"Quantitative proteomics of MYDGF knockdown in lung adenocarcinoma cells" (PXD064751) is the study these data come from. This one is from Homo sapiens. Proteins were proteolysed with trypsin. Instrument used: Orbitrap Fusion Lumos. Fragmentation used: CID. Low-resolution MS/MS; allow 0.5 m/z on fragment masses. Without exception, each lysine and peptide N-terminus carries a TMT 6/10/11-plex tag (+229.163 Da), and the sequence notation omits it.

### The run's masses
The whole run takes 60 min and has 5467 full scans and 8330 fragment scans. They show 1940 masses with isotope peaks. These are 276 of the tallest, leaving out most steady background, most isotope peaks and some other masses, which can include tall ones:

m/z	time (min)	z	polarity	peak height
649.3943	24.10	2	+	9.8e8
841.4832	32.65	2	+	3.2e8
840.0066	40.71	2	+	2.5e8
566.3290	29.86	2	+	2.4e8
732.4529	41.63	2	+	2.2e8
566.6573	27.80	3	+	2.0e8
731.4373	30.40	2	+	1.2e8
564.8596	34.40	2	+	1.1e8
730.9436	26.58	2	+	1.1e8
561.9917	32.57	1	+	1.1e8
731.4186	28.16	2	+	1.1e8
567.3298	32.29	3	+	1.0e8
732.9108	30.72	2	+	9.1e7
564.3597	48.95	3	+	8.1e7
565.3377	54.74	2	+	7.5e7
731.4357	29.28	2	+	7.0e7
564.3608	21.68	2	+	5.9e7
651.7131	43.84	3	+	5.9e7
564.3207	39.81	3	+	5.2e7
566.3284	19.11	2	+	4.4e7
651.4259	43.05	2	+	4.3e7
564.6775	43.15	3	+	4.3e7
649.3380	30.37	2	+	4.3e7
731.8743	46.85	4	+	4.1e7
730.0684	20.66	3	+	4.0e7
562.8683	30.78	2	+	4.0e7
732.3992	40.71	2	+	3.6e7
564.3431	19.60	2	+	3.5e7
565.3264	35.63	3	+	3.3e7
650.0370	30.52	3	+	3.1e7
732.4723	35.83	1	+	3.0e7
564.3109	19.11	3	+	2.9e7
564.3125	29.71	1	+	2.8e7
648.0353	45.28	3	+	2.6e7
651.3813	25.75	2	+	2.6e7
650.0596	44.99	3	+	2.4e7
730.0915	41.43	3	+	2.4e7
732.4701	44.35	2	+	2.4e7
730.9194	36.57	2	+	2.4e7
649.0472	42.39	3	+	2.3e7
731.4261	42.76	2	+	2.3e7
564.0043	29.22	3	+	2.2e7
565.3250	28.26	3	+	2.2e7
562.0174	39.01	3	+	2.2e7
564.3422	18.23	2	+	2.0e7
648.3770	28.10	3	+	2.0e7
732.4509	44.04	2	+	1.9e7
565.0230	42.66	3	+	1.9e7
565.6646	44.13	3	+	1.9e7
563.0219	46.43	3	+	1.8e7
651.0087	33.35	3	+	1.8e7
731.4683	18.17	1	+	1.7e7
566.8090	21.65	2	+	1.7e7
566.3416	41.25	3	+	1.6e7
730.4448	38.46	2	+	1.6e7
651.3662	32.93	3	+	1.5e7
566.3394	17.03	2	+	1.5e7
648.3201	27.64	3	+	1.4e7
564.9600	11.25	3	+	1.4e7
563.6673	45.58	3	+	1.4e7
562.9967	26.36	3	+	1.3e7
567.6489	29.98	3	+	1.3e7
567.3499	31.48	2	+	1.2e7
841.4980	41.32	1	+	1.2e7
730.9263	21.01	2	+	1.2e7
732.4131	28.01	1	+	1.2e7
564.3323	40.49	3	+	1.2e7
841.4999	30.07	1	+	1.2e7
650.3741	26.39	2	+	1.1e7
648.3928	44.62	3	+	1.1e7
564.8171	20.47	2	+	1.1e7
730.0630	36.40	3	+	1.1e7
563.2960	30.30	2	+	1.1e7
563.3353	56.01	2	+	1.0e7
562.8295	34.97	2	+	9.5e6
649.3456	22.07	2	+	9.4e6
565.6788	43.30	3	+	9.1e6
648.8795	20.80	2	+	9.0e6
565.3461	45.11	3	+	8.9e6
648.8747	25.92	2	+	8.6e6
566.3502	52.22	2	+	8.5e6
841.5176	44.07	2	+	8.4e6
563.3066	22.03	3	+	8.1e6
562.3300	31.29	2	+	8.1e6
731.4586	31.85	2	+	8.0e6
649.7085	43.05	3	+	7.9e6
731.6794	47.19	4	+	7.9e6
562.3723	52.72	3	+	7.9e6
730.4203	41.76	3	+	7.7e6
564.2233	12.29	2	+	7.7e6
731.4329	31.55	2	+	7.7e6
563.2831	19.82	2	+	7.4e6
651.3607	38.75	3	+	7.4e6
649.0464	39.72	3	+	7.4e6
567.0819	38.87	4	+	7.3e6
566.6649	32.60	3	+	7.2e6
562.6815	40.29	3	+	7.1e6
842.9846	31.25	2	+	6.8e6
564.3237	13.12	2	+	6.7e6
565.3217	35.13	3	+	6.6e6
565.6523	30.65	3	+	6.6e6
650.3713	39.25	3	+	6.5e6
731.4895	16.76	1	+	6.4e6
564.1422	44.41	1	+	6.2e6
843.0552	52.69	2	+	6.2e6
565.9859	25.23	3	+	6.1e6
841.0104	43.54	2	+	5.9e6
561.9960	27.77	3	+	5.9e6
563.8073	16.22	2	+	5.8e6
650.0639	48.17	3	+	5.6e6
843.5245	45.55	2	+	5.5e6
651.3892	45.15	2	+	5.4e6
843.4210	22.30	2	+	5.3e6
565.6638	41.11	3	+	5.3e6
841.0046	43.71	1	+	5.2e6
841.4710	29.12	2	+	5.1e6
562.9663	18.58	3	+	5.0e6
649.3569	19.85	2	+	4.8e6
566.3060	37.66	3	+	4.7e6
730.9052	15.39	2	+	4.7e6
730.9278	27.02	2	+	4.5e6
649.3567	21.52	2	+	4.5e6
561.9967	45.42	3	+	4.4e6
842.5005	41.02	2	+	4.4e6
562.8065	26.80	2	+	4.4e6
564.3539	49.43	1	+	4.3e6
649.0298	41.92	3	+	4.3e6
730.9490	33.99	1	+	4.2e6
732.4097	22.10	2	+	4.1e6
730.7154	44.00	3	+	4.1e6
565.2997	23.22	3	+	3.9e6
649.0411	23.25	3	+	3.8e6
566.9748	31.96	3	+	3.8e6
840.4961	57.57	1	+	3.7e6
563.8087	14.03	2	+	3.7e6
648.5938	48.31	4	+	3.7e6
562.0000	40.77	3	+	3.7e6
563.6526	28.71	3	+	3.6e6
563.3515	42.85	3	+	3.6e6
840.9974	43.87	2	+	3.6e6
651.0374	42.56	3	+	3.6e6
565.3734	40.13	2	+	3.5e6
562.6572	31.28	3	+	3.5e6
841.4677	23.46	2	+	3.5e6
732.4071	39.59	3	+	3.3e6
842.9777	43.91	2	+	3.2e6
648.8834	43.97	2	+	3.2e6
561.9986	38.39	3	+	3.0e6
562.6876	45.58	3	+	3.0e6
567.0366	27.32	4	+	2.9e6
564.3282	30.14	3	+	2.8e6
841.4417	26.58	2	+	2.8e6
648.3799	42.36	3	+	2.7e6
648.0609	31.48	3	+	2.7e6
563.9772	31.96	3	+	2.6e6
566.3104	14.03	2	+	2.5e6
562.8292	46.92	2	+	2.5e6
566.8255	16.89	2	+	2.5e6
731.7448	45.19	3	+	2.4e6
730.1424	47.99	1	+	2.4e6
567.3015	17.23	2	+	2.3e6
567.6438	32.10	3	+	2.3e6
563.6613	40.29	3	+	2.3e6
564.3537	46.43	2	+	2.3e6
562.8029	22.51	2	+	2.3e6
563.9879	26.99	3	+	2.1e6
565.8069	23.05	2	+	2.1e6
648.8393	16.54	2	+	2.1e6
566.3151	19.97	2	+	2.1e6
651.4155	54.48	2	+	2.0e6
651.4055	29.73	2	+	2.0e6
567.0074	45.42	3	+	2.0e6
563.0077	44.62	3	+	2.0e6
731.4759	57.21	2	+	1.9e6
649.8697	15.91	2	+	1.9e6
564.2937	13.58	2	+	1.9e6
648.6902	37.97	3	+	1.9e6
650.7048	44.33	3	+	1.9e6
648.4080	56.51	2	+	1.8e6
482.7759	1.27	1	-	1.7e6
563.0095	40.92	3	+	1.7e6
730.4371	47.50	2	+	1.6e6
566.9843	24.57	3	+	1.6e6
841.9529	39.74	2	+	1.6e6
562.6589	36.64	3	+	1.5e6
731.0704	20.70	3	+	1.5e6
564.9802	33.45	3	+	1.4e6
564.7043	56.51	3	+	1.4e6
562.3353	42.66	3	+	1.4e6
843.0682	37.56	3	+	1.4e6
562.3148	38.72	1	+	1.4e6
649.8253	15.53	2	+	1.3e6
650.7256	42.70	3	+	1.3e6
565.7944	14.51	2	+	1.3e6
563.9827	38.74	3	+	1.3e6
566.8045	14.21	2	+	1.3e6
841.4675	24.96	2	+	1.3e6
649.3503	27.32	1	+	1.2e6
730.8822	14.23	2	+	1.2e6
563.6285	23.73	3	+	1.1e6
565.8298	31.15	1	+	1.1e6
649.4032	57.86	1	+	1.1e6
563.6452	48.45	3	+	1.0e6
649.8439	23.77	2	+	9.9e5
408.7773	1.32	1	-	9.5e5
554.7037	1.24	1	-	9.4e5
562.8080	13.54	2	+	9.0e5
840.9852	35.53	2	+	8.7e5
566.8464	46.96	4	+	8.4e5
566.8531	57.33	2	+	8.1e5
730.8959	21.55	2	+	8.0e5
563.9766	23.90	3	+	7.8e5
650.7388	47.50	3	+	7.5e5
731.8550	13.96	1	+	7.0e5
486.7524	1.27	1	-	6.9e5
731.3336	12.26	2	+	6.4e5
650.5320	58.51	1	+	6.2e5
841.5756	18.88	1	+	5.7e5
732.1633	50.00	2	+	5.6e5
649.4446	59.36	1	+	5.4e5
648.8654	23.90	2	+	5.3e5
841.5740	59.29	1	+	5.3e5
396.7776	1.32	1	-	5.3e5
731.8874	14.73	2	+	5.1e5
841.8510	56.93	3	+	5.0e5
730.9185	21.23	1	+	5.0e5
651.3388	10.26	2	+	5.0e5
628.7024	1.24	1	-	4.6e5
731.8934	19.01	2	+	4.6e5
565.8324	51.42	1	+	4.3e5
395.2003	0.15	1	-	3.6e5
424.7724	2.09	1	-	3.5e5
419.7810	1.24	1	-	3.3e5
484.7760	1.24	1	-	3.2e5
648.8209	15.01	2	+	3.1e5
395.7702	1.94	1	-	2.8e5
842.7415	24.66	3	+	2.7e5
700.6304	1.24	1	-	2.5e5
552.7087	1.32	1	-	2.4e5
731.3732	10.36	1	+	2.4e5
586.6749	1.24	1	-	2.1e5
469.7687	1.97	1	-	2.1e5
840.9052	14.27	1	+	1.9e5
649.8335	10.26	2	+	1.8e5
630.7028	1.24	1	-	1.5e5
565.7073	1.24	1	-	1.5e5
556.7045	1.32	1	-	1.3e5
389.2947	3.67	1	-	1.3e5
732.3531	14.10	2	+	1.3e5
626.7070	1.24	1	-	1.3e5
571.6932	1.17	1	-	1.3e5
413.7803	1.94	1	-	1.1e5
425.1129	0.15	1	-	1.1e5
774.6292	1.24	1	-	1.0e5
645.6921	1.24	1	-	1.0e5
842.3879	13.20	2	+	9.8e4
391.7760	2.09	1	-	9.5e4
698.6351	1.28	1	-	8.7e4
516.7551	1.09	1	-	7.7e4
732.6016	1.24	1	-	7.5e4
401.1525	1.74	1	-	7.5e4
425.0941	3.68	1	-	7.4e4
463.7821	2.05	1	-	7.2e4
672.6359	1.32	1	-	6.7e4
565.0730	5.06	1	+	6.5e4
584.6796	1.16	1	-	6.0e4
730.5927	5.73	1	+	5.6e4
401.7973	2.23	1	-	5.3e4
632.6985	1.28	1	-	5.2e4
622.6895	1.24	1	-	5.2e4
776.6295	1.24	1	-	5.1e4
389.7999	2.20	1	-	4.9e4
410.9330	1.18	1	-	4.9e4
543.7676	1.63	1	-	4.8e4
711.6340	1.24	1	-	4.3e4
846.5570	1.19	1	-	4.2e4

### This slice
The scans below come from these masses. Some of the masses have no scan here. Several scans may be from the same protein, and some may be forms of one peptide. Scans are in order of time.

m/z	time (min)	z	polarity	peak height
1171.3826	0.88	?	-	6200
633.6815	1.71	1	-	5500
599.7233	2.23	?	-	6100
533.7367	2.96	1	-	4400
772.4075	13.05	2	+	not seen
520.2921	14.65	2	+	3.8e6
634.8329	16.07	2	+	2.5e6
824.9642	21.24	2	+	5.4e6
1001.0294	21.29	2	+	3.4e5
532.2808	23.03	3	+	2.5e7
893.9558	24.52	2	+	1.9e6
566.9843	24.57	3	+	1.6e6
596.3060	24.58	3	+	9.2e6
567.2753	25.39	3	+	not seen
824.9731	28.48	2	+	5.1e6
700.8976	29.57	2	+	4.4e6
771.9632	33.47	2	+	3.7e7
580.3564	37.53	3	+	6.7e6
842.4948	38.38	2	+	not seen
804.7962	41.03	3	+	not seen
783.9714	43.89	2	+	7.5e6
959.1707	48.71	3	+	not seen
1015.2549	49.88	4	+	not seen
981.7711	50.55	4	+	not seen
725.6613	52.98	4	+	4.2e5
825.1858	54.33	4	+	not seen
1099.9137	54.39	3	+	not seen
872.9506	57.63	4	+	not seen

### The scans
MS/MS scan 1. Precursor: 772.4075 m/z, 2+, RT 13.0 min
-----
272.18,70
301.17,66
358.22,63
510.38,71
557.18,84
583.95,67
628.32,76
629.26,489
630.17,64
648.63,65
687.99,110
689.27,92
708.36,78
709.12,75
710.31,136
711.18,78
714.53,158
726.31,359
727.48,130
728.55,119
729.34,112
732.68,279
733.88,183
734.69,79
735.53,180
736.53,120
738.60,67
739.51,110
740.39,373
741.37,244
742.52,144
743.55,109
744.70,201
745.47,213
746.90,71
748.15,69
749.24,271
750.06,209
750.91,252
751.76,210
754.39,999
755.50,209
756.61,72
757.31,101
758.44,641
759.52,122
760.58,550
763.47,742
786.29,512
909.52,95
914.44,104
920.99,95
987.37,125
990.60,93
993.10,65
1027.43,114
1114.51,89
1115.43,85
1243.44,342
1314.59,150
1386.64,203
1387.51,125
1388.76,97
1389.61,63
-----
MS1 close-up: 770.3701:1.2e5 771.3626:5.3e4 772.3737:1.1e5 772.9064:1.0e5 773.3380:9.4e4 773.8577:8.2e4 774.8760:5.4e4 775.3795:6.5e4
Peak annotations: 763.47 prec-H2O(2+) | 758.44 y7 | 786.29 b6 | 1243.44 y12 | 987.37 y9 | 759.52 y7 iso1 | 1027.43 b8 | 914.44 b7 | 1114.51 b9 | 557.18 b4 | 272.18 y2 | 301.17 b1 | 358.22 b2
Top candidate: AGAQNDQLSTGPR [0.99]
Source protein: Homeobox protein Nkx-3.1 (NKX3-1, Q99801)

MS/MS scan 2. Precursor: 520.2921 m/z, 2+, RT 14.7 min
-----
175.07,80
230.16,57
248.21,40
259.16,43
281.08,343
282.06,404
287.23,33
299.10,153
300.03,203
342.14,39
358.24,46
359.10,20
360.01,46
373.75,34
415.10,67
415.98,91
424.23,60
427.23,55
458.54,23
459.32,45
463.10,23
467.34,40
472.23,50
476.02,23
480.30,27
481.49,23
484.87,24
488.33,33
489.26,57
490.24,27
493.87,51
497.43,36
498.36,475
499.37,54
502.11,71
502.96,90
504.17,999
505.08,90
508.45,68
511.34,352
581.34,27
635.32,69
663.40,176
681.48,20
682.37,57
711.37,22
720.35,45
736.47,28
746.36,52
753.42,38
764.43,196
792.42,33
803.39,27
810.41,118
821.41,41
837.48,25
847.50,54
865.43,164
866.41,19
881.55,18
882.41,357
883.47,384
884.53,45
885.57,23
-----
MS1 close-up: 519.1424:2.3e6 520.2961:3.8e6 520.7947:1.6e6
Peak annotations: 498.36 b4-H2O | 511.34 prec-H2O(2+) | 764.43 b6 | 663.40 b5 | 865.43 b7 | 175.07 y1 | 682.37 y6 | 847.50 b7-H2O | 499.37 b4-H2O iso1 | 746.36 b6-H2O | 358.24 b2 | 459.32 b3 | 753.42 y7 | 287.23 b1 | 488.33 a4 | 581.34 y5 | 837.48 a7 | 866.41 b7 iso1
Top candidate: GATGFTTR [0.99]
Source protein: Pre-mRNA-processing factor 6 (PRPF6, O94906)

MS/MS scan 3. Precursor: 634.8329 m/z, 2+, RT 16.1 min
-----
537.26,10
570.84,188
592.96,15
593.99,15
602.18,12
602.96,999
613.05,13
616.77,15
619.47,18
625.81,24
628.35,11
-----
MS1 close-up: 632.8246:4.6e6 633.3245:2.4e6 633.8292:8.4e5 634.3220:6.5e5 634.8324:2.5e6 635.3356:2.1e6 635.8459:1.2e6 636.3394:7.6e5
Peak annotations: 625.81 prec-H2O(2+)
Top candidate: IIM[Oxidation]EQSM[Oxidation]R [0.80]
Source protein: E3 ubiquitin-protein ligase RNF213 (RNF213, Q63HN8), if the peptide is right

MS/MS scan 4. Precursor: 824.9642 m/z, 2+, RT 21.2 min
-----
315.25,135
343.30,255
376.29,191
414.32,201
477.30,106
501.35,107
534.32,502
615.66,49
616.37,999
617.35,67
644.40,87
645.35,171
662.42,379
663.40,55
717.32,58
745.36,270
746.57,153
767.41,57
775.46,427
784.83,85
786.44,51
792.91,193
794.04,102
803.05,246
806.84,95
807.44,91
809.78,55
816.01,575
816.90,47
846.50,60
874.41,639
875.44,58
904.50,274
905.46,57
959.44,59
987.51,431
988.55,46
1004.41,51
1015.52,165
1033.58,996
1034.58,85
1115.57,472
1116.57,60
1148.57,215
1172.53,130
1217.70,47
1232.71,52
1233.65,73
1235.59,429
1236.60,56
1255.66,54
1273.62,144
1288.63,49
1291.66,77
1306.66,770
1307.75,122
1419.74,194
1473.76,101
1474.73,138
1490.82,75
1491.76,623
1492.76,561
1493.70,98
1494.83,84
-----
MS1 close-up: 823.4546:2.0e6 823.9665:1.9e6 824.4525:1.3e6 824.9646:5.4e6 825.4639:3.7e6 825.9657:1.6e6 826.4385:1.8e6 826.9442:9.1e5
Peak annotations: 616.37 b4 | 1033.58 y7 | 1306.66 y10 | 874.41 b6 | 816.01 prec-H2O(2+) | 534.32 y3 | 1115.57 b8 | 987.51 b7 | 1235.59 y9 | 775.46 y5 | 662.42 y4 | 904.50 y6 | 745.36 b5 | 343.30 b1 | 1148.57 y8 | 414.32 b2 | 376.29 y1 | 645.35 y4-NH3 | 1015.52 y7-H2O | 1273.62 b10 | 315.25 a1 | 1172.53 b9 | 1307.75 y10 iso1 | 501.35 b3 | 477.30 y2 | 644.40 y4-H2O | 1034.58 y7 iso1 | 617.35 b4 iso1 | 1116.57 b8 iso1 | 846.50 a6 | 959.44 a7 | 875.44 b6 iso1 | 717.32 a5 | 905.46 y6 iso1 | 1236.60 y9 iso1 | 663.40 y4 iso1 | 1255.66 b10-H2O | 1288.63 y10-H2O | 1217.70 y9-H2O | 988.55 b7 iso1
Top candidate: IASDEEIQGTK [0.99]
Source protein: Palladin (PALLD, Q8WX93)

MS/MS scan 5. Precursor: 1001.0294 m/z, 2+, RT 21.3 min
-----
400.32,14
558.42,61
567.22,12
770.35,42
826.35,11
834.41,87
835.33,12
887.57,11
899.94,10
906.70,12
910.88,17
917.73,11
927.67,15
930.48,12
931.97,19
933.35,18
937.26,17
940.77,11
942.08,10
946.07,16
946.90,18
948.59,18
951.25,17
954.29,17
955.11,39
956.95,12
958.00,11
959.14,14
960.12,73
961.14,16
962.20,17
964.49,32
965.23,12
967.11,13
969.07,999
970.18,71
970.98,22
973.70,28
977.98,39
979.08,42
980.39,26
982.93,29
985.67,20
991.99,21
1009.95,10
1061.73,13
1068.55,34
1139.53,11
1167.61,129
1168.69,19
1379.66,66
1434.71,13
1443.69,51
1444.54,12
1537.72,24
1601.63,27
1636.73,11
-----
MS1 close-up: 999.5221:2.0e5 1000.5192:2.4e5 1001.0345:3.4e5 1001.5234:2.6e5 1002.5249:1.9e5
Peak annotations: 1167.61 b13 | 834.41 y8 | 558.42 b4 | 1443.69 y17 | 1068.55 b12 | 1601.63 y19 | 991.99 prec-H2O(2+) | 1168.69 b13 iso1 | 567.22 y5 | 1444.54 y17 iso1 | 835.33 y8 iso1
Top candidate: AVGTPGGGGGGAVPGISAM[Oxidation]SR [0.90]
Source protein: Protein PRRC2A (PRRC2A, P48634)

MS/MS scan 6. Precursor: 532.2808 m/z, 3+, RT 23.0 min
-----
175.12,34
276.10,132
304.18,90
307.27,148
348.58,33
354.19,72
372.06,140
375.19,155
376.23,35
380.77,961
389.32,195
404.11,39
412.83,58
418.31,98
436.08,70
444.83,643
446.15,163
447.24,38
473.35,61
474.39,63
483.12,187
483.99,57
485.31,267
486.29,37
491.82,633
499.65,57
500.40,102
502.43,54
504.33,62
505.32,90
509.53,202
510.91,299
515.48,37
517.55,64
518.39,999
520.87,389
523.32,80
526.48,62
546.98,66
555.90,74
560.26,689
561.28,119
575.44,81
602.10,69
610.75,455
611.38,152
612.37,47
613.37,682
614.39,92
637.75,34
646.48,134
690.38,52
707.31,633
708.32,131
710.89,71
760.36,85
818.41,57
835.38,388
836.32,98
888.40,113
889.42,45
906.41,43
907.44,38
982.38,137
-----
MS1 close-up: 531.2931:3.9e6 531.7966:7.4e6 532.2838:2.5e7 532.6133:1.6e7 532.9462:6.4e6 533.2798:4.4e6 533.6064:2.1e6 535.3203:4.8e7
Peak annotations: 518.39 b7(2+) | 380.77 b5(2+) | 560.26 y5 | 613.37 b4 | 444.83 b6(2+) | 491.82 y8(2+) | 707.31 y6 | 610.75 b9(2+) | 835.38 y7 | 485.31 b3 | 509.53 b7-H2O(2+) | 446.15 y4 | 375.19 y3 | 307.27 b4(2+) | 982.38 y8 | 646.48 b10(2+) | 708.32 y6 iso1 | 561.28 y5 iso1 | 888.40 b6 | 836.32 y7 iso1 | 418.31 y7(2+) | 614.39 b4 iso1 | 304.18 y2 | 760.36 b5 | 575.44 b8(2+) | 555.90 y9(2+) | 710.89 b11(2+) | 889.42 b6 iso1 | 447.24 y4 iso1 | 486.29 b3 iso1 | 376.23 y3 iso1 | 175.12 y1
Top candidate: AALQM[Oxidation]QFNAAER [0.99]
Source protein: Palladin (PALLD, Q8WX93)

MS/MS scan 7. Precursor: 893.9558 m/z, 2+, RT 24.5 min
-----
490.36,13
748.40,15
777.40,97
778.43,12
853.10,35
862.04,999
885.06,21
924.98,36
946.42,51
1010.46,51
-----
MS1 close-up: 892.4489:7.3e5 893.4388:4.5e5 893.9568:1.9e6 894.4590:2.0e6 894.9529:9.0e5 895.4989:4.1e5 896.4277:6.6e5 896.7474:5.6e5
Peak annotations: 777.40 y5 | 1010.46 b6 | 885.06 prec-H2O(2+) | 748.40 b4 | 490.36 y2 | 778.43 y5 iso1
Top candidate: LM[Dioxidation]IEM[Oxidation]DGTENK [0.40]
Source protein: Alpha-enolase (ENO1, P06733), if the peptide is right

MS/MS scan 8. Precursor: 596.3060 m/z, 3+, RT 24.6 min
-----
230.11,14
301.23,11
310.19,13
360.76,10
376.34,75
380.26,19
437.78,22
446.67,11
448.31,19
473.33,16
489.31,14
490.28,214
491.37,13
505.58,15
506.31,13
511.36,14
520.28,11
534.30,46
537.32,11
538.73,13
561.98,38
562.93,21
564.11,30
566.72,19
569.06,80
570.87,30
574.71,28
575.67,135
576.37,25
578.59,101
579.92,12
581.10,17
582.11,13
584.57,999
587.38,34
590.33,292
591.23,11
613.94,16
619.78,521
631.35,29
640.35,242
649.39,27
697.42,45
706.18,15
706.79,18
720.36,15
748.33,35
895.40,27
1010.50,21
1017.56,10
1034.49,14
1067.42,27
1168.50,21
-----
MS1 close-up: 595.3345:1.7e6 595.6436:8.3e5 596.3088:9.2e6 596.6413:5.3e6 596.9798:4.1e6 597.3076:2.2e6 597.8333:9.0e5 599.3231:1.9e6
Peak annotations: 584.57 y8(2+) or b8(2+) | 590.33 prec-H2O(3+) | 640.35 b9-H2O(2+) | 490.28 y2 | 575.67 b8-H2O(2+) or y8-H2O(2+) | 376.34 y1 | 534.30 b7(2+) | 697.42 b10-H2O(2+) | 748.33 b4 | 895.40 b5 | 649.39 b9(2+) | 1067.42 b7 | 437.78 y6-H2O(2+) | 1010.50 b6 | 491.37 y2 iso1
Top candidate: LM[Dioxidation]IEM[Oxidation]DGTENK [0.85]
Source protein: Alpha-enolase (ENO1, P06733)

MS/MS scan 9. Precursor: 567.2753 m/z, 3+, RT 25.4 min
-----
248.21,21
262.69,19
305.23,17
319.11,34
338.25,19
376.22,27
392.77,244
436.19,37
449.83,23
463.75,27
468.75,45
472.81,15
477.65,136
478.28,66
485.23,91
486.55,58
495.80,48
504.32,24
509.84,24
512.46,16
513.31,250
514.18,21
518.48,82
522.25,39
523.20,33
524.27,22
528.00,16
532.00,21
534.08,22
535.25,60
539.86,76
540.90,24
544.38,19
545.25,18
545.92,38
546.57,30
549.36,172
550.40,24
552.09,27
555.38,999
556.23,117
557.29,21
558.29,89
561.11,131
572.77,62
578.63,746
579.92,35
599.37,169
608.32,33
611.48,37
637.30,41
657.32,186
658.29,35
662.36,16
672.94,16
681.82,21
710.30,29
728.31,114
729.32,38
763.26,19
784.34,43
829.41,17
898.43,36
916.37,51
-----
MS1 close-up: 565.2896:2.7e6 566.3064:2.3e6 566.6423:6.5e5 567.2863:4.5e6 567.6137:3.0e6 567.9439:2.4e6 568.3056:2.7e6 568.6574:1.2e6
Peak annotations: 513.31 b7-H2O(2+) | 392.77 b4(2+) | 657.32 y5 | 599.37 b9-H2O(2+) | 477.65 b6-H2O(2+) | 556.23 y4 | 728.31 y6 | 485.23 y3 | 572.77 b8(2+) | 916.37 y8 | 784.34 b4 | 637.30 b3 | 522.25 b7(2+) | 729.32 y6 iso1 | 898.43 y8-H2O | 658.29 y5 iso1 | 608.32 b9(2+) | 681.82 b10(2+) | 557.29 y4 iso1 | 829.41 y7
Top candidate: MM[Dioxidation]LM[Oxidation]STATAFYR [0.55] / M[Dioxidation]MLM[Oxidation]STATAFYR [0.30]
Source protein: Microsomal glutathione S-transferase 1 (MGST1, P10620)

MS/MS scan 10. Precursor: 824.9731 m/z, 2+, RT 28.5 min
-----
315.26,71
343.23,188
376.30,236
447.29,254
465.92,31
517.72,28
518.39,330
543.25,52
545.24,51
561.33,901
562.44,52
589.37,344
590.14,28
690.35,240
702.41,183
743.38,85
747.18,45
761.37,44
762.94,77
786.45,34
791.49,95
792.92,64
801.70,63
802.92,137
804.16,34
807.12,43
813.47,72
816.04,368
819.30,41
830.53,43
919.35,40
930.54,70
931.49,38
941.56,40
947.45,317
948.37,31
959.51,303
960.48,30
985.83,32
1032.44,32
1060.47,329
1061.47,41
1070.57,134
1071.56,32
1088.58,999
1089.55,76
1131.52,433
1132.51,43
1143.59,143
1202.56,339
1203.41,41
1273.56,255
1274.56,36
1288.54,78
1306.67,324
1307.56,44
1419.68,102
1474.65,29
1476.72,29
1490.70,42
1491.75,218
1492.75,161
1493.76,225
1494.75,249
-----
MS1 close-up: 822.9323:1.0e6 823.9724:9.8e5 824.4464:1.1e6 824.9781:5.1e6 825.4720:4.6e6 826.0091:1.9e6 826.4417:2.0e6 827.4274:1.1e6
Peak annotations: 1088.58 y8 | 561.33 b2 | 1131.52 b7 | 816.04 prec-H2O(2+) | 589.37 y4 | 1202.56 b8 | 518.39 y3 | 1060.47 b6 | 1306.67 y9 | 947.45 b5 | 959.51 y7 | 1273.56 b9 | 447.29 y2 | 690.35 b3 | 376.30 y1 | 343.23 b1 | 702.41 y5 | 1070.57 y8-H2O | 791.49 a4 | 1089.55 y8 iso1 | 813.47 y6-NH3 | 315.26 a1 | 930.54 b5-NH3 | 562.44 b2 iso1 | 543.25 b2-H2O | 1307.56 y9 iso1 | 1132.51 b7 iso1 | 830.53 y6 | 1203.41 b8 iso1 | 819.30 b4 | 1061.47 b6 iso1 | 941.56 y7-H2O | 931.49 b5-NH3 iso1 | 1274.56 b9 iso1 | 1032.44 a6 | 948.37 b5 iso1 | 960.48 y7 iso1
Top candidate: LW[Dioxidation]EEQLAAAK [0.90]
Source protein: Glucosidase 2 subunit beta (PRKCSH, P14314)

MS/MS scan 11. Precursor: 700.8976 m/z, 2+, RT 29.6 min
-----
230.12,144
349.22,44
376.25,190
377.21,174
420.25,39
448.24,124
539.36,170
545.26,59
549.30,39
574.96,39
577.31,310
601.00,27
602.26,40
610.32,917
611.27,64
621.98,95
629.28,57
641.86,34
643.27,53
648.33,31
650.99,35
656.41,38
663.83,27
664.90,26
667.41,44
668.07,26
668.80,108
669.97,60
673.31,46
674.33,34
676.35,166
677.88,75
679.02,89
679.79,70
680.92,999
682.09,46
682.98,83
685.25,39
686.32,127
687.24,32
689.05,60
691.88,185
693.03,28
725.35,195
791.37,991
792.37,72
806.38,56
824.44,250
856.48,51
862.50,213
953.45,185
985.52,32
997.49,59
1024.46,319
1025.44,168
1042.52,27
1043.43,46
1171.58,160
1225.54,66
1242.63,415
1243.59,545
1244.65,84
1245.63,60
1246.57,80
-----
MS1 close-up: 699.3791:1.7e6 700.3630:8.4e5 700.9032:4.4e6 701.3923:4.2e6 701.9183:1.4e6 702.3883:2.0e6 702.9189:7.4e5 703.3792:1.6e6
Peak annotations: 862.50 b6 | 376.25 y1 | 691.88 prec-H2O(2+) | 539.36 y2 | 686.32 y3 | 997.49 a7 | 545.26 b3 | 856.48 y5 | 602.26 b4 | 687.24 y3 iso1 | 985.52 y6
Top candidate: GEEGIFYK [0.90]
Source protein: Putative Polycomb group protein ASXL2 (ASXL2, Q76L83)

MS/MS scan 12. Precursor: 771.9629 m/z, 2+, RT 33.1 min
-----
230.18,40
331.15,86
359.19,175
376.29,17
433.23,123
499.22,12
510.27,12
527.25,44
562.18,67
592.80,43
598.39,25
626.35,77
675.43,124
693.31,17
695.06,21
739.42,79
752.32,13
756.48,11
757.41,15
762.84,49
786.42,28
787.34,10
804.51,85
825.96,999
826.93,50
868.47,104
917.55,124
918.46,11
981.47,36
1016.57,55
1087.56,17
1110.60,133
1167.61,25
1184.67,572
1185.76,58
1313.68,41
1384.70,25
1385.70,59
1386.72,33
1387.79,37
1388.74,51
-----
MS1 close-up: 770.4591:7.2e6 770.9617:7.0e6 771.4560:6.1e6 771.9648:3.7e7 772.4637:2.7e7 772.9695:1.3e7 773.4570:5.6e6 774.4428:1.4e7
Peak annotations: 1184.67 y9 | 359.19 b1 | 1110.60 b8 | 675.43 y4 | 917.55 y6 | 433.23 y2 | 868.47 b6 | 331.15 a1 | 804.51 y5 | 739.42 b5 | 626.35 b4 | 562.18 y3 | 1185.76 y9 iso1 | 1016.57 y7 | 762.84 prec-H2O(2+) | 527.25 b3 | 592.80 y9(2+) | 981.47 b7 | 786.42 y5-H2O | 598.39 a4 | 376.29 y1 | 918.46 y6 iso1
Top candidate: EPAVLELEGK [0.99]
Source protein: Adenylyl cyclase-associated protein 1 (CAP1, Q01518)

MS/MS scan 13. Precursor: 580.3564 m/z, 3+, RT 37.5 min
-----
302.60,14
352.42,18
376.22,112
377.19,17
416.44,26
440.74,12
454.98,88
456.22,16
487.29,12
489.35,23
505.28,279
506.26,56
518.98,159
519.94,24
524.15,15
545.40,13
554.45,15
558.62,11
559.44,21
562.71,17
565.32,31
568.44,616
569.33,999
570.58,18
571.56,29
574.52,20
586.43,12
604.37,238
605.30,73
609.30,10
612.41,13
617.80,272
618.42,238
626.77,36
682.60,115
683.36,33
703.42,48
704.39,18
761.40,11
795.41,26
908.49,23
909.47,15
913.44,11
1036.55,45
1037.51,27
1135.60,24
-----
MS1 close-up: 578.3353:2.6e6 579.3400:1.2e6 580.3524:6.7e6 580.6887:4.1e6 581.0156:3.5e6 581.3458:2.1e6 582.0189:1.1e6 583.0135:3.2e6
Peak annotations: 569.33 y9-H2O(2+) | 568.44 b9(2+) | 505.28 y2 | 617.80 b10(2+) | 604.37 y3 | 518.98 b8(2+) | 682.60 b11(2+) | 376.22 y1 | 454.98 b7(2+) | 605.30 y3 iso1 | 506.26 y2 iso1 | 703.42 y4 | 1036.55 b8 | 1037.51 b8 iso1 | 795.41 b6 | 416.44 y5(2+) | 1135.60 b9 | 908.49 b7 | 559.44 b9-H2O(2+) | 704.39 y4 iso1 | 377.19 y1 iso1 | 909.47 b7 iso1
Top candidate: ILQD[Dehydrated]GGLQVVEK [0.85]
Source protein: D-3-phosphoglycerate dehydrogenase (PHGDH, O43175)

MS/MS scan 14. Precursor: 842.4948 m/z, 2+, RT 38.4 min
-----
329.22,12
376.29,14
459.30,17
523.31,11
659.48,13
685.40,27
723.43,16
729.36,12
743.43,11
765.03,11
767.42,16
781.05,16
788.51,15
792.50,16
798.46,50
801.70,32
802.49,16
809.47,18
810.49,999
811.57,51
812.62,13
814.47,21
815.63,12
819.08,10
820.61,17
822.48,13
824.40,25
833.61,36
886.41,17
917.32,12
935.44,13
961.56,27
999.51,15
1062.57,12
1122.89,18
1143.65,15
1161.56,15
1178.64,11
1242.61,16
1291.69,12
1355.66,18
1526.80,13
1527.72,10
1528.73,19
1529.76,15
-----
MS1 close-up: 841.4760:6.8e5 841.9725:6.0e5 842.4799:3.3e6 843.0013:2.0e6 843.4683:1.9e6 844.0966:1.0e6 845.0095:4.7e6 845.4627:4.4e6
Peak annotations: 798.46 b5 | 833.61 prec-H2O(2+) | 961.56 b6 | 685.40 b4 | 723.43 y4 | 376.29 y1 | 523.31 y2
Top candidate: VLNELYTVM[Oxidation]K [0.90]
Source protein: SLIT-ROBO Rho GTPase-activating protein 1 (SRGAP1, Q7Z6B7)

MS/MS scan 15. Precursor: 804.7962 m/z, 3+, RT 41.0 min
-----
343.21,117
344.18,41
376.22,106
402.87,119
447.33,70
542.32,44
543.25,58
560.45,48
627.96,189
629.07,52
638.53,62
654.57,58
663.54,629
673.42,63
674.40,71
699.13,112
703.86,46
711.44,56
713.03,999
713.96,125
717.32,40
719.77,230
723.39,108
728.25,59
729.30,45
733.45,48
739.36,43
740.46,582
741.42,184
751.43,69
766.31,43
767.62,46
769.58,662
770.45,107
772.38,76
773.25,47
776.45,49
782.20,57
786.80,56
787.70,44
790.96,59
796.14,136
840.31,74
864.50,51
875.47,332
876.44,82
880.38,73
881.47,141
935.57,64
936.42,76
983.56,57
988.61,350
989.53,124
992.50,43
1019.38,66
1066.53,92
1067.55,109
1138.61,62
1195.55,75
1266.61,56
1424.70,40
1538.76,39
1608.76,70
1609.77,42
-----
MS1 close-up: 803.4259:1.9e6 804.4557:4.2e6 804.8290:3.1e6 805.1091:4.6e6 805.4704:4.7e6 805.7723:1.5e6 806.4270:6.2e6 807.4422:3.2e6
Peak annotations: 713.03 b11(2+) | 769.58 b12(2+) | 663.54 b10(2+) | 988.61 y7 | 875.47 y6 | 627.96 b9(2+) | 881.47 y14(2+) | 796.14 b13-H2O(2+) | 989.53 y7 iso1 | 402.87 y5(2+) | 343.21 b1 | 723.39 a5 | 376.22 y1 | 876.44 y6 iso1 | 1608.76 b13 | 447.33 y2 | 751.43 b5 | 543.25 y3-NH3 | 983.56 b16(2+) | 864.50 b6 | 560.45 y3 | 733.45 b5-H2O | 703.86 b11-H2O(2+) | 542.32 y3-H2O | 992.50 b7 | 1609.77 b13 iso1 | 1424.70 b11
Top candidate: IPPDVLQDM[Oxidation]AVIAPM[Oxidation]LAK [0.99]
Source protein: Protein-tyrosine sulfotransferase 1 (TPST1, O60507)

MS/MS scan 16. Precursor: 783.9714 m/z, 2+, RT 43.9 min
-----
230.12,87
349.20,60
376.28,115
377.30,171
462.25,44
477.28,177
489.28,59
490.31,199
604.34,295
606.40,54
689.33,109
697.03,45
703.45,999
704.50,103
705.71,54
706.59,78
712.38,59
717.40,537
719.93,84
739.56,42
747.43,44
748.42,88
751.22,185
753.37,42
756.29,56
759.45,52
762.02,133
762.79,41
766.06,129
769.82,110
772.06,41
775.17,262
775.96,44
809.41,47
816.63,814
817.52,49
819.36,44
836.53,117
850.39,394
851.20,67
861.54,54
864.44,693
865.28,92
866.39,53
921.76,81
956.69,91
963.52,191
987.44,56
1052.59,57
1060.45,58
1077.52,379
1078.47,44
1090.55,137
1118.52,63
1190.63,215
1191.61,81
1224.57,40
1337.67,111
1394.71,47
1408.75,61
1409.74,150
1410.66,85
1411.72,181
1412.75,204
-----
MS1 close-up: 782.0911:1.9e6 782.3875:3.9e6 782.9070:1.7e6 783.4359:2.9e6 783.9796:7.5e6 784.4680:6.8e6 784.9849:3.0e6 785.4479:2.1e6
Peak annotations: 703.45 y4 | 864.44 b5 | 717.40 b4 | 850.39 y5 | 1077.52 y7 | 604.34 b3 | 775.17 prec-H2O(2+) | 1190.63 y8 | 490.31 b2 | 963.52 y6 | 477.28 y2 | 377.30 b1 | 1090.55 b7 | 376.28 y1 | 704.50 y4 iso1 | 865.28 b5 iso1 | 851.20 y5 iso1 | 349.20 a1 | 1060.45 y7-NH3 | 606.40 y3 | 1078.47 y7 iso1 | 462.25 a2
Top candidate: FINLFPETK [0.99]
Source protein: AP-2 complex subunit alpha-1 (AP2A1, O95782)

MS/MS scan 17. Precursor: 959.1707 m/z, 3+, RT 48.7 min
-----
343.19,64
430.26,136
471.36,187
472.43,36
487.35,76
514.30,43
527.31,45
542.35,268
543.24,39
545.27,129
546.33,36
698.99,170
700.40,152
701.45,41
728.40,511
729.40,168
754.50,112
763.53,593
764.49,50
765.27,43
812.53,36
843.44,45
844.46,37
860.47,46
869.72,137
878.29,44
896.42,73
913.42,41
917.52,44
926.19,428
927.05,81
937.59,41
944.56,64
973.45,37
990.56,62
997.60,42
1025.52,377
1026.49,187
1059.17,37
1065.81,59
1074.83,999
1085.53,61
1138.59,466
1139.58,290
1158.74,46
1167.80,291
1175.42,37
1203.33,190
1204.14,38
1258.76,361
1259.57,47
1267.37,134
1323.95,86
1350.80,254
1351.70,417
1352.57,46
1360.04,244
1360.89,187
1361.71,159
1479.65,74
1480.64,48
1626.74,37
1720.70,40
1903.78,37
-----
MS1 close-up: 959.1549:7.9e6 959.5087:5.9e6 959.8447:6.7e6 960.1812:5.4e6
Peak annotations: 1074.83 y18(2+) | 763.53 y12(2+) | 728.40 b4 | 1138.59 b8 | 926.19 y15(2+) | 1025.52 b7 | 1167.80 y19(2+) | 1139.58 b8 iso1 | 542.35 b3 | 1350.80 b10 | 1203.33 y20(2+) | 471.36 b2 | 1026.49 b7 iso1 | 698.99 y11(2+) | 729.40 b4 iso1 | 700.40 a4 | 869.72 y14(2+) | 430.26 y3 | 1267.37 y21(2+) | 545.27 y4 | 754.50 y12-H2O(2+) | 487.35 y8(2+) | 1479.65 b11 | 896.42 b6 | 343.19 b1 | 990.56 y16(2+) | 1085.53 y9-NH3 | 1480.64 b11 iso1 | 860.47 y7 | 1158.74 y19-H2O(2+) | 527.31 y4-H2O | 843.44 y7-NH3 | 514.30 a3 | 997.60 a7 | 543.24 b3 iso1 | 973.45 y8 | 1626.74 b12 | 1059.17 b16(2+) | 546.33 y4 iso1 | 472.43 b2 iso1
Top candidate: LQAWPAELPDEFFELTVDDVRR [0.99]
Source protein: Tether containing UBX domain for GLUT4 (ASPSCR1, Q9BZE9)

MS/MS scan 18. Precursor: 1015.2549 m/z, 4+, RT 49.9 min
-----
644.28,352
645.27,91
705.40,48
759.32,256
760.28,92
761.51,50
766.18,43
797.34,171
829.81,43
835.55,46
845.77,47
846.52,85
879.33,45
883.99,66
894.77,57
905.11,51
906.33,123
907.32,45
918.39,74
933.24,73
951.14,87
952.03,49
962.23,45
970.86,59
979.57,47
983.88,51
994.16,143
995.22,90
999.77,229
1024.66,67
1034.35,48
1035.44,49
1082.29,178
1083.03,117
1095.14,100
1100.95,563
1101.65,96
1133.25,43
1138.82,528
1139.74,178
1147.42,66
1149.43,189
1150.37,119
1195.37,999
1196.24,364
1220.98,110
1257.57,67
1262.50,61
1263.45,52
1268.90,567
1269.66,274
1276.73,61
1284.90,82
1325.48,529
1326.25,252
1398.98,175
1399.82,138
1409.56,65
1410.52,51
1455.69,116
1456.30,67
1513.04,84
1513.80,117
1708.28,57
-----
Peak annotations: 1195.37 b19(2+) | 1268.90 b20(2+) | 1325.48 b21(2+) | 1138.82 b18(2+) | 644.28 y5 | 759.32 y6 | 1082.29 b17(2+) | 1101.65 b8 | 760.28 y6 iso1 | 645.27 y5 iso1 | 951.14 b15(2+) | 1024.66 b16(2+) | 1257.57 y20(2+) | 1147.42 y9-H2O | 1409.56 y11 | 1410.52 y11 iso1 | 705.40 y11(2+) | 835.55 y13(2+)
Top candidate: TPM[Oxidation]ENIGLQDSLLSRFDLLFIMLDQM[Dioxidation]DPEQDR [0.25] / TPM[Oxidation]ENIGLQDSLLSRFDLLFIM[Dioxidation]LDQMDPEQDR [0.15]
Source protein: DNA replication licensing factor MCM3 (MCM3, P25205), if the peptide is right

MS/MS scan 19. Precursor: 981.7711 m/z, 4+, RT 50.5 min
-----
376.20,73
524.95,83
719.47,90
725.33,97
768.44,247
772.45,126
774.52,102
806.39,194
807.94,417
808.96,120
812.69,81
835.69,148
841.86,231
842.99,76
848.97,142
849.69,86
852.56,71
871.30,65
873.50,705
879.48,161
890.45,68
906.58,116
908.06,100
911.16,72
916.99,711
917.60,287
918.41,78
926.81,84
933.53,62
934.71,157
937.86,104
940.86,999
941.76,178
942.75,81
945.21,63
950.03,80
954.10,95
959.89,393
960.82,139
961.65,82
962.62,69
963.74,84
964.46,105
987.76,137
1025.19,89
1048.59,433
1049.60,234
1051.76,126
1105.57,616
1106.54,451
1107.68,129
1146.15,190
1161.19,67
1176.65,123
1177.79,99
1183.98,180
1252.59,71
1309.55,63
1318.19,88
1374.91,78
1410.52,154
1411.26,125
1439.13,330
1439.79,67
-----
Peak annotations: 1105.57 y8 | 1106.54 y8 iso1 | 1048.59 y7 | 1439.13 b24(2+) | 1049.60 y7 iso1 | 1410.52 b23(2+) | 987.76 b15(2+) | 772.45 b11(2+) | 1051.76 b16(2+) | 1176.65 y9 | 937.86 b14(2+) | 1177.79 y9 iso1 | 1318.19 b21(2+) | 524.95 y7(2+) | 376.20 y1 | 852.56 y5 | 1252.59 b20-H2O(2+) | 933.53 y6-H2O
Top candidate: GYADS[Phospho]PSKAGAAPYVQAFDSLLAGPVAEYLK [0.60] / GY[Phospho]ADSPSKAGAAPYVQAFDSLLAGPVAEYLK [0.15] / GYADSPS[Phospho]KAGAAPYVQAFDSLLAGPVAEYLK [0.05]
Source protein: Adenylyl cyclase-associated protein 1 (CAP1, Q01518), if the peptide is right

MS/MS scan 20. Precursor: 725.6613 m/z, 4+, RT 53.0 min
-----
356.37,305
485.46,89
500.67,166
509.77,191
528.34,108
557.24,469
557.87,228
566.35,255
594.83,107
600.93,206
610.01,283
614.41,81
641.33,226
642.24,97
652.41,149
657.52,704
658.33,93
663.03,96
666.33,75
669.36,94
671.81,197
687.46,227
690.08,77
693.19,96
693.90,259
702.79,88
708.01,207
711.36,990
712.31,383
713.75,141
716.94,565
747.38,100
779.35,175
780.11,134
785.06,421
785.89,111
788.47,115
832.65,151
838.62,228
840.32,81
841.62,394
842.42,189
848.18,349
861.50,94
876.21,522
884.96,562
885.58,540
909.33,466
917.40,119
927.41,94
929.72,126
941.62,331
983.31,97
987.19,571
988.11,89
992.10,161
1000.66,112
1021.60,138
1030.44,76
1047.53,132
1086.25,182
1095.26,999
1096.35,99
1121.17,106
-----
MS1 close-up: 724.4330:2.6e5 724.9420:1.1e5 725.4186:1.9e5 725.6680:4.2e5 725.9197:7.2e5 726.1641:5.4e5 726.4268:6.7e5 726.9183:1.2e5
Peak annotations: 1095.26 b17(2+) | 711.36 y6 | 987.19 b15(2+) | 884.96 y15(2+) | 785.06 y13(2+) | 841.62 y14(2+) | 712.31 y6 iso1 | 848.18 b13(2+) | 941.62 y16(2+) | 356.37 y6(2+) | 641.33 b4 | 671.81 y11(2+) | 1086.25 b17-H2O(2+) | 992.10 y17(2+) | 929.72 b14(2+) | 917.40 b6 | 788.47 b5 | 1000.66 b7-H2O | 528.34 b3 | 642.24 b4 iso1 | 927.41 y8 | 840.32 y7 | 614.41 y5 | 1030.44 b16(2+) | 666.33 b10(2+)
Top candidate: NAILFETISLIIHYDSEPNLLVR [0.99]
Source protein: AP-2 complex subunit alpha-1 (AP2A1, O95782)

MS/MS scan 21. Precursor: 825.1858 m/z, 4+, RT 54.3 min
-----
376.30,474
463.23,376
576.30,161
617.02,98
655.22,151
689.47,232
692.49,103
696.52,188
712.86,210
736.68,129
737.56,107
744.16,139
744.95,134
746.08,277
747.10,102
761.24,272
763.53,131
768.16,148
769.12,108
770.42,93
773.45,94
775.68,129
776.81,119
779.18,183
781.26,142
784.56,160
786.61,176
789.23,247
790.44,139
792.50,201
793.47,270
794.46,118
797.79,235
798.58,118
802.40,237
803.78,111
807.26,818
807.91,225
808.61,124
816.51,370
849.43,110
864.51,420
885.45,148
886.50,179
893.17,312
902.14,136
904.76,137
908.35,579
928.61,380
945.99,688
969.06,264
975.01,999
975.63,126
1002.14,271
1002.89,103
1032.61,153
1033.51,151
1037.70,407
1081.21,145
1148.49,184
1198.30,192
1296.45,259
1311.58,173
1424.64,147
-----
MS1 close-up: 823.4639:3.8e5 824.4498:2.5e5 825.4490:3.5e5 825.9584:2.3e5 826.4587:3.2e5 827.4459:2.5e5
Peak annotations: 376.30 y1 | 1037.70 b16(2+) | 928.61 b14(2+) | 463.23 y2 | 893.17 b13(2+) | 1002.14 b15(2+) | 802.40 y5 | 689.47 y4 | 1198.30 b19(2+) or y19-H2O(2+) | 886.50 y6-NH3 | 786.61 b5 | 576.30 y3 | 784.56 y5-H2O | 1032.61 b7 | 885.45 b6 | 1081.21 b17(2+) | 904.76 y14(2+)
Top candidate: VDLTQVM[Oxidation]DDEVFM[Oxidation]AFASYATIILSK [0.90]
Source protein: Microsomal glutathione S-transferase 1 (MGST1, P10620)

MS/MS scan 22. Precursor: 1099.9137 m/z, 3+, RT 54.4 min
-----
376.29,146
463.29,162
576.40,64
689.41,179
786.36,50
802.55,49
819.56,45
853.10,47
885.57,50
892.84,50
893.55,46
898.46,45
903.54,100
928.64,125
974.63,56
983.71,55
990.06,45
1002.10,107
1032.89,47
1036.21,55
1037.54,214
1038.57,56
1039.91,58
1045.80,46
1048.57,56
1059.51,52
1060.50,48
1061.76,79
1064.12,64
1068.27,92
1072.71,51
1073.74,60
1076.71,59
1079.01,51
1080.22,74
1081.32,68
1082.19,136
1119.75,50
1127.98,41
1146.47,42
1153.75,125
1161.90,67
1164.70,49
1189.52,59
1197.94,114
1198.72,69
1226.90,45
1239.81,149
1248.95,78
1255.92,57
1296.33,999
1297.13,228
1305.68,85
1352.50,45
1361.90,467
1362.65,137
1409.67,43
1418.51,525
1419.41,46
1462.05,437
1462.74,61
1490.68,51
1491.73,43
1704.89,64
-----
The same neutral mass as scan 21, at another charge and at about the same time. Recurring here: scan 21's b14(2+), b15(2+), b16(2+), y1, y2, y3, y4 and y5.
Peak annotations: 1296.33 b21-H2O(2+) | 1418.51 b23(2+) | 1361.90 b22(2+) | 1462.05 b24(2+) | 1037.54 b16(2+) | 689.41 y4 | 463.29 y2 | 1239.81 b20-H2O(2+) | 376.29 y1 | 1362.65 y22-NH3(2+) or y22-H2O(2+) | 928.64 b14(2+) | 1153.75 b18-H2O(2+) | 1197.94 b19(2+) | 1002.10 b15(2+) | 903.54 y6 | 576.40 y3 | 1462.74 a11 | 974.63 y7 | 1490.68 b11 | 786.36 b5 | 892.84 b13(2+) | 802.55 y5 | 819.56 b12(2+) | 1491.73 b11 iso1
Top candidate: VDLTQVM[Oxidation]DDEVFM[Oxidation]AFASYATIILSK [0.90]
Source protein: Microsomal glutathione S-transferase 1 (MGST1, P10620)

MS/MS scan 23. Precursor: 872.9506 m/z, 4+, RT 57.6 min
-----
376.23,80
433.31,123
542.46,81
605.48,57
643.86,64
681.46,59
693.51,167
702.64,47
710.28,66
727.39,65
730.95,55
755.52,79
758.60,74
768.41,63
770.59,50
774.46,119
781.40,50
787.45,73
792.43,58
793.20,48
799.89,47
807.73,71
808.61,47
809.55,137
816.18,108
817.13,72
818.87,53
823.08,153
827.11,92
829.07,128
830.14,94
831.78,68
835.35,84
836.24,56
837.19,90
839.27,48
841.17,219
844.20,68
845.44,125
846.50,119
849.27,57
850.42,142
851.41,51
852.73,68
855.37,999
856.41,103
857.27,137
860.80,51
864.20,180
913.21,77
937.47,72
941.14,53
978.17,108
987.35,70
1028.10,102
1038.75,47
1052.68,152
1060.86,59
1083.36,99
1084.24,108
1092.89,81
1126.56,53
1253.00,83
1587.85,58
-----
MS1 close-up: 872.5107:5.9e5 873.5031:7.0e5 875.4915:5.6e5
Peak annotations: 693.51 y12(2+) or b11(2+) | 823.08 b14(2+) | 1052.68 y20(2+) or b19(2+) | 978.17 y19-H2O(2+) | 376.23 y1 | 937.47 b17(2+) | 987.35 y19(2+) | 844.20 y15(2+) | 768.41 y5 | 605.48 y4
Top candidate: SGPEYASFFAVMGASAAMVFSALGAAYGTAK [0.90]
Source protein: V-type proton ATPase 16 kDa proteolipid subunit c (ATP6V0C, P27449)

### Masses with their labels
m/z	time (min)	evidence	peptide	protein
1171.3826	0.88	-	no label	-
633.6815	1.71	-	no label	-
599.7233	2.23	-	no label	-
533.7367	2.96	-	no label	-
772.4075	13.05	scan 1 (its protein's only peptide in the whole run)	AGAQNDQLSTGPR	NKX3-1 (rests on one peptide)
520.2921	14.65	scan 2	GATGFTTR	PRPF6
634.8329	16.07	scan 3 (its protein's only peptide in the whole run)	IIM[Oxidation]EQSM[Oxidation]R (uncertain)	RNF213, if the peptide is right (rests on one peptide)
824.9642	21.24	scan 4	IASDEEIQGTK	PALLD
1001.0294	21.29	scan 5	AVGTPGGGGGGAVPGISAM[Oxidation]SR	PRRC2A
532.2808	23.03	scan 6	AALQM[Oxidation]QFNAAER	PALLD
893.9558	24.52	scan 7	LM[Dioxidation]IEM[Oxidation]DGTENK (only a guess)	ENO1, if the peptide is right
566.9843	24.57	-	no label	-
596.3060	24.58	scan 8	LM[Dioxidation]IEM[Oxidation]DGTENK	ENO1
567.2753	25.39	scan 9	MM[Dioxidation]LM[Oxidation]STATAFYR (site uncertain)	MGST1
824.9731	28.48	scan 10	LW[Dioxidation]EEQLAAAK	PRKCSH
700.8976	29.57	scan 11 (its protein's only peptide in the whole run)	GEEGIFYK	ASXL2 (rests on one peptide)
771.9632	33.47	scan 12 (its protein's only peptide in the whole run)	EPAVLELEGK	CAP1 (rests on one peptide)
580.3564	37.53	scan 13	ILQD[Dehydrated]GGLQVVEK	PHGDH
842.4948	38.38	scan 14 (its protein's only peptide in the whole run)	VLNELYTVM[Oxidation]K	SRGAP1 (rests on one peptide)
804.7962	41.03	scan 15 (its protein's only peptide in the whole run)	IPPDVLQDM[Oxidation]AVIAPM[Oxidation]LAK	TPST1 (rests on one peptide)
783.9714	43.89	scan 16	FINLFPETK	AP2A1
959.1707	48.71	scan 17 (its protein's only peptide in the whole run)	LQAWPAELPDEFFELTVDDVRR	ASPSCR1 (rests on one peptide)
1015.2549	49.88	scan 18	TPM[Oxidation]ENIGLQDSLLSRFDLLFIMLDQM[Dioxidation]DPEQDR (only a guess)	MCM3, if the peptide is right
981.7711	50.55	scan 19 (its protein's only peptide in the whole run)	GYADS[Phospho]PSKAGAAPYVQAFDSLLAGPVAEYLK (uncertain)	CAP1, if the peptide is right (rests on one peptide)
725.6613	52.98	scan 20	NAILFETISLIIHYDSEPNLLVR	AP2A1
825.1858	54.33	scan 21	VDLTQVM[Oxidation]DDEVFM[Oxidation]AFASYATIILSK	MGST1
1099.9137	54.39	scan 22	VDLTQVM[Oxidation]DDEVFM[Oxidation]AFASYATIILSK	MGST1
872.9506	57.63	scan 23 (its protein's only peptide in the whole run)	SGPEYASFFAVMGASAAMVFSALGAAYGTAK	ATP6V0C (rests on one peptide)

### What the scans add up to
- Scans 4 and 6: 2 peptides of Palladin (PALLD, Q8WX93). These scans cover residues 597-608 and 891-901 of its 1383 residues.
- Scans 9, 21 and 22: 2 peptides of Microsomal glutathione S-transferase 1 (MGST1, P10620). These scans cover residues 2-38 of its 155 residues.
- Scans 16 and 20: 2 peptides of AP-2 complex subunit alpha-1 (AP2A1, O95782). These scans cover residues 307-329 and 548-556 of its 977 residues.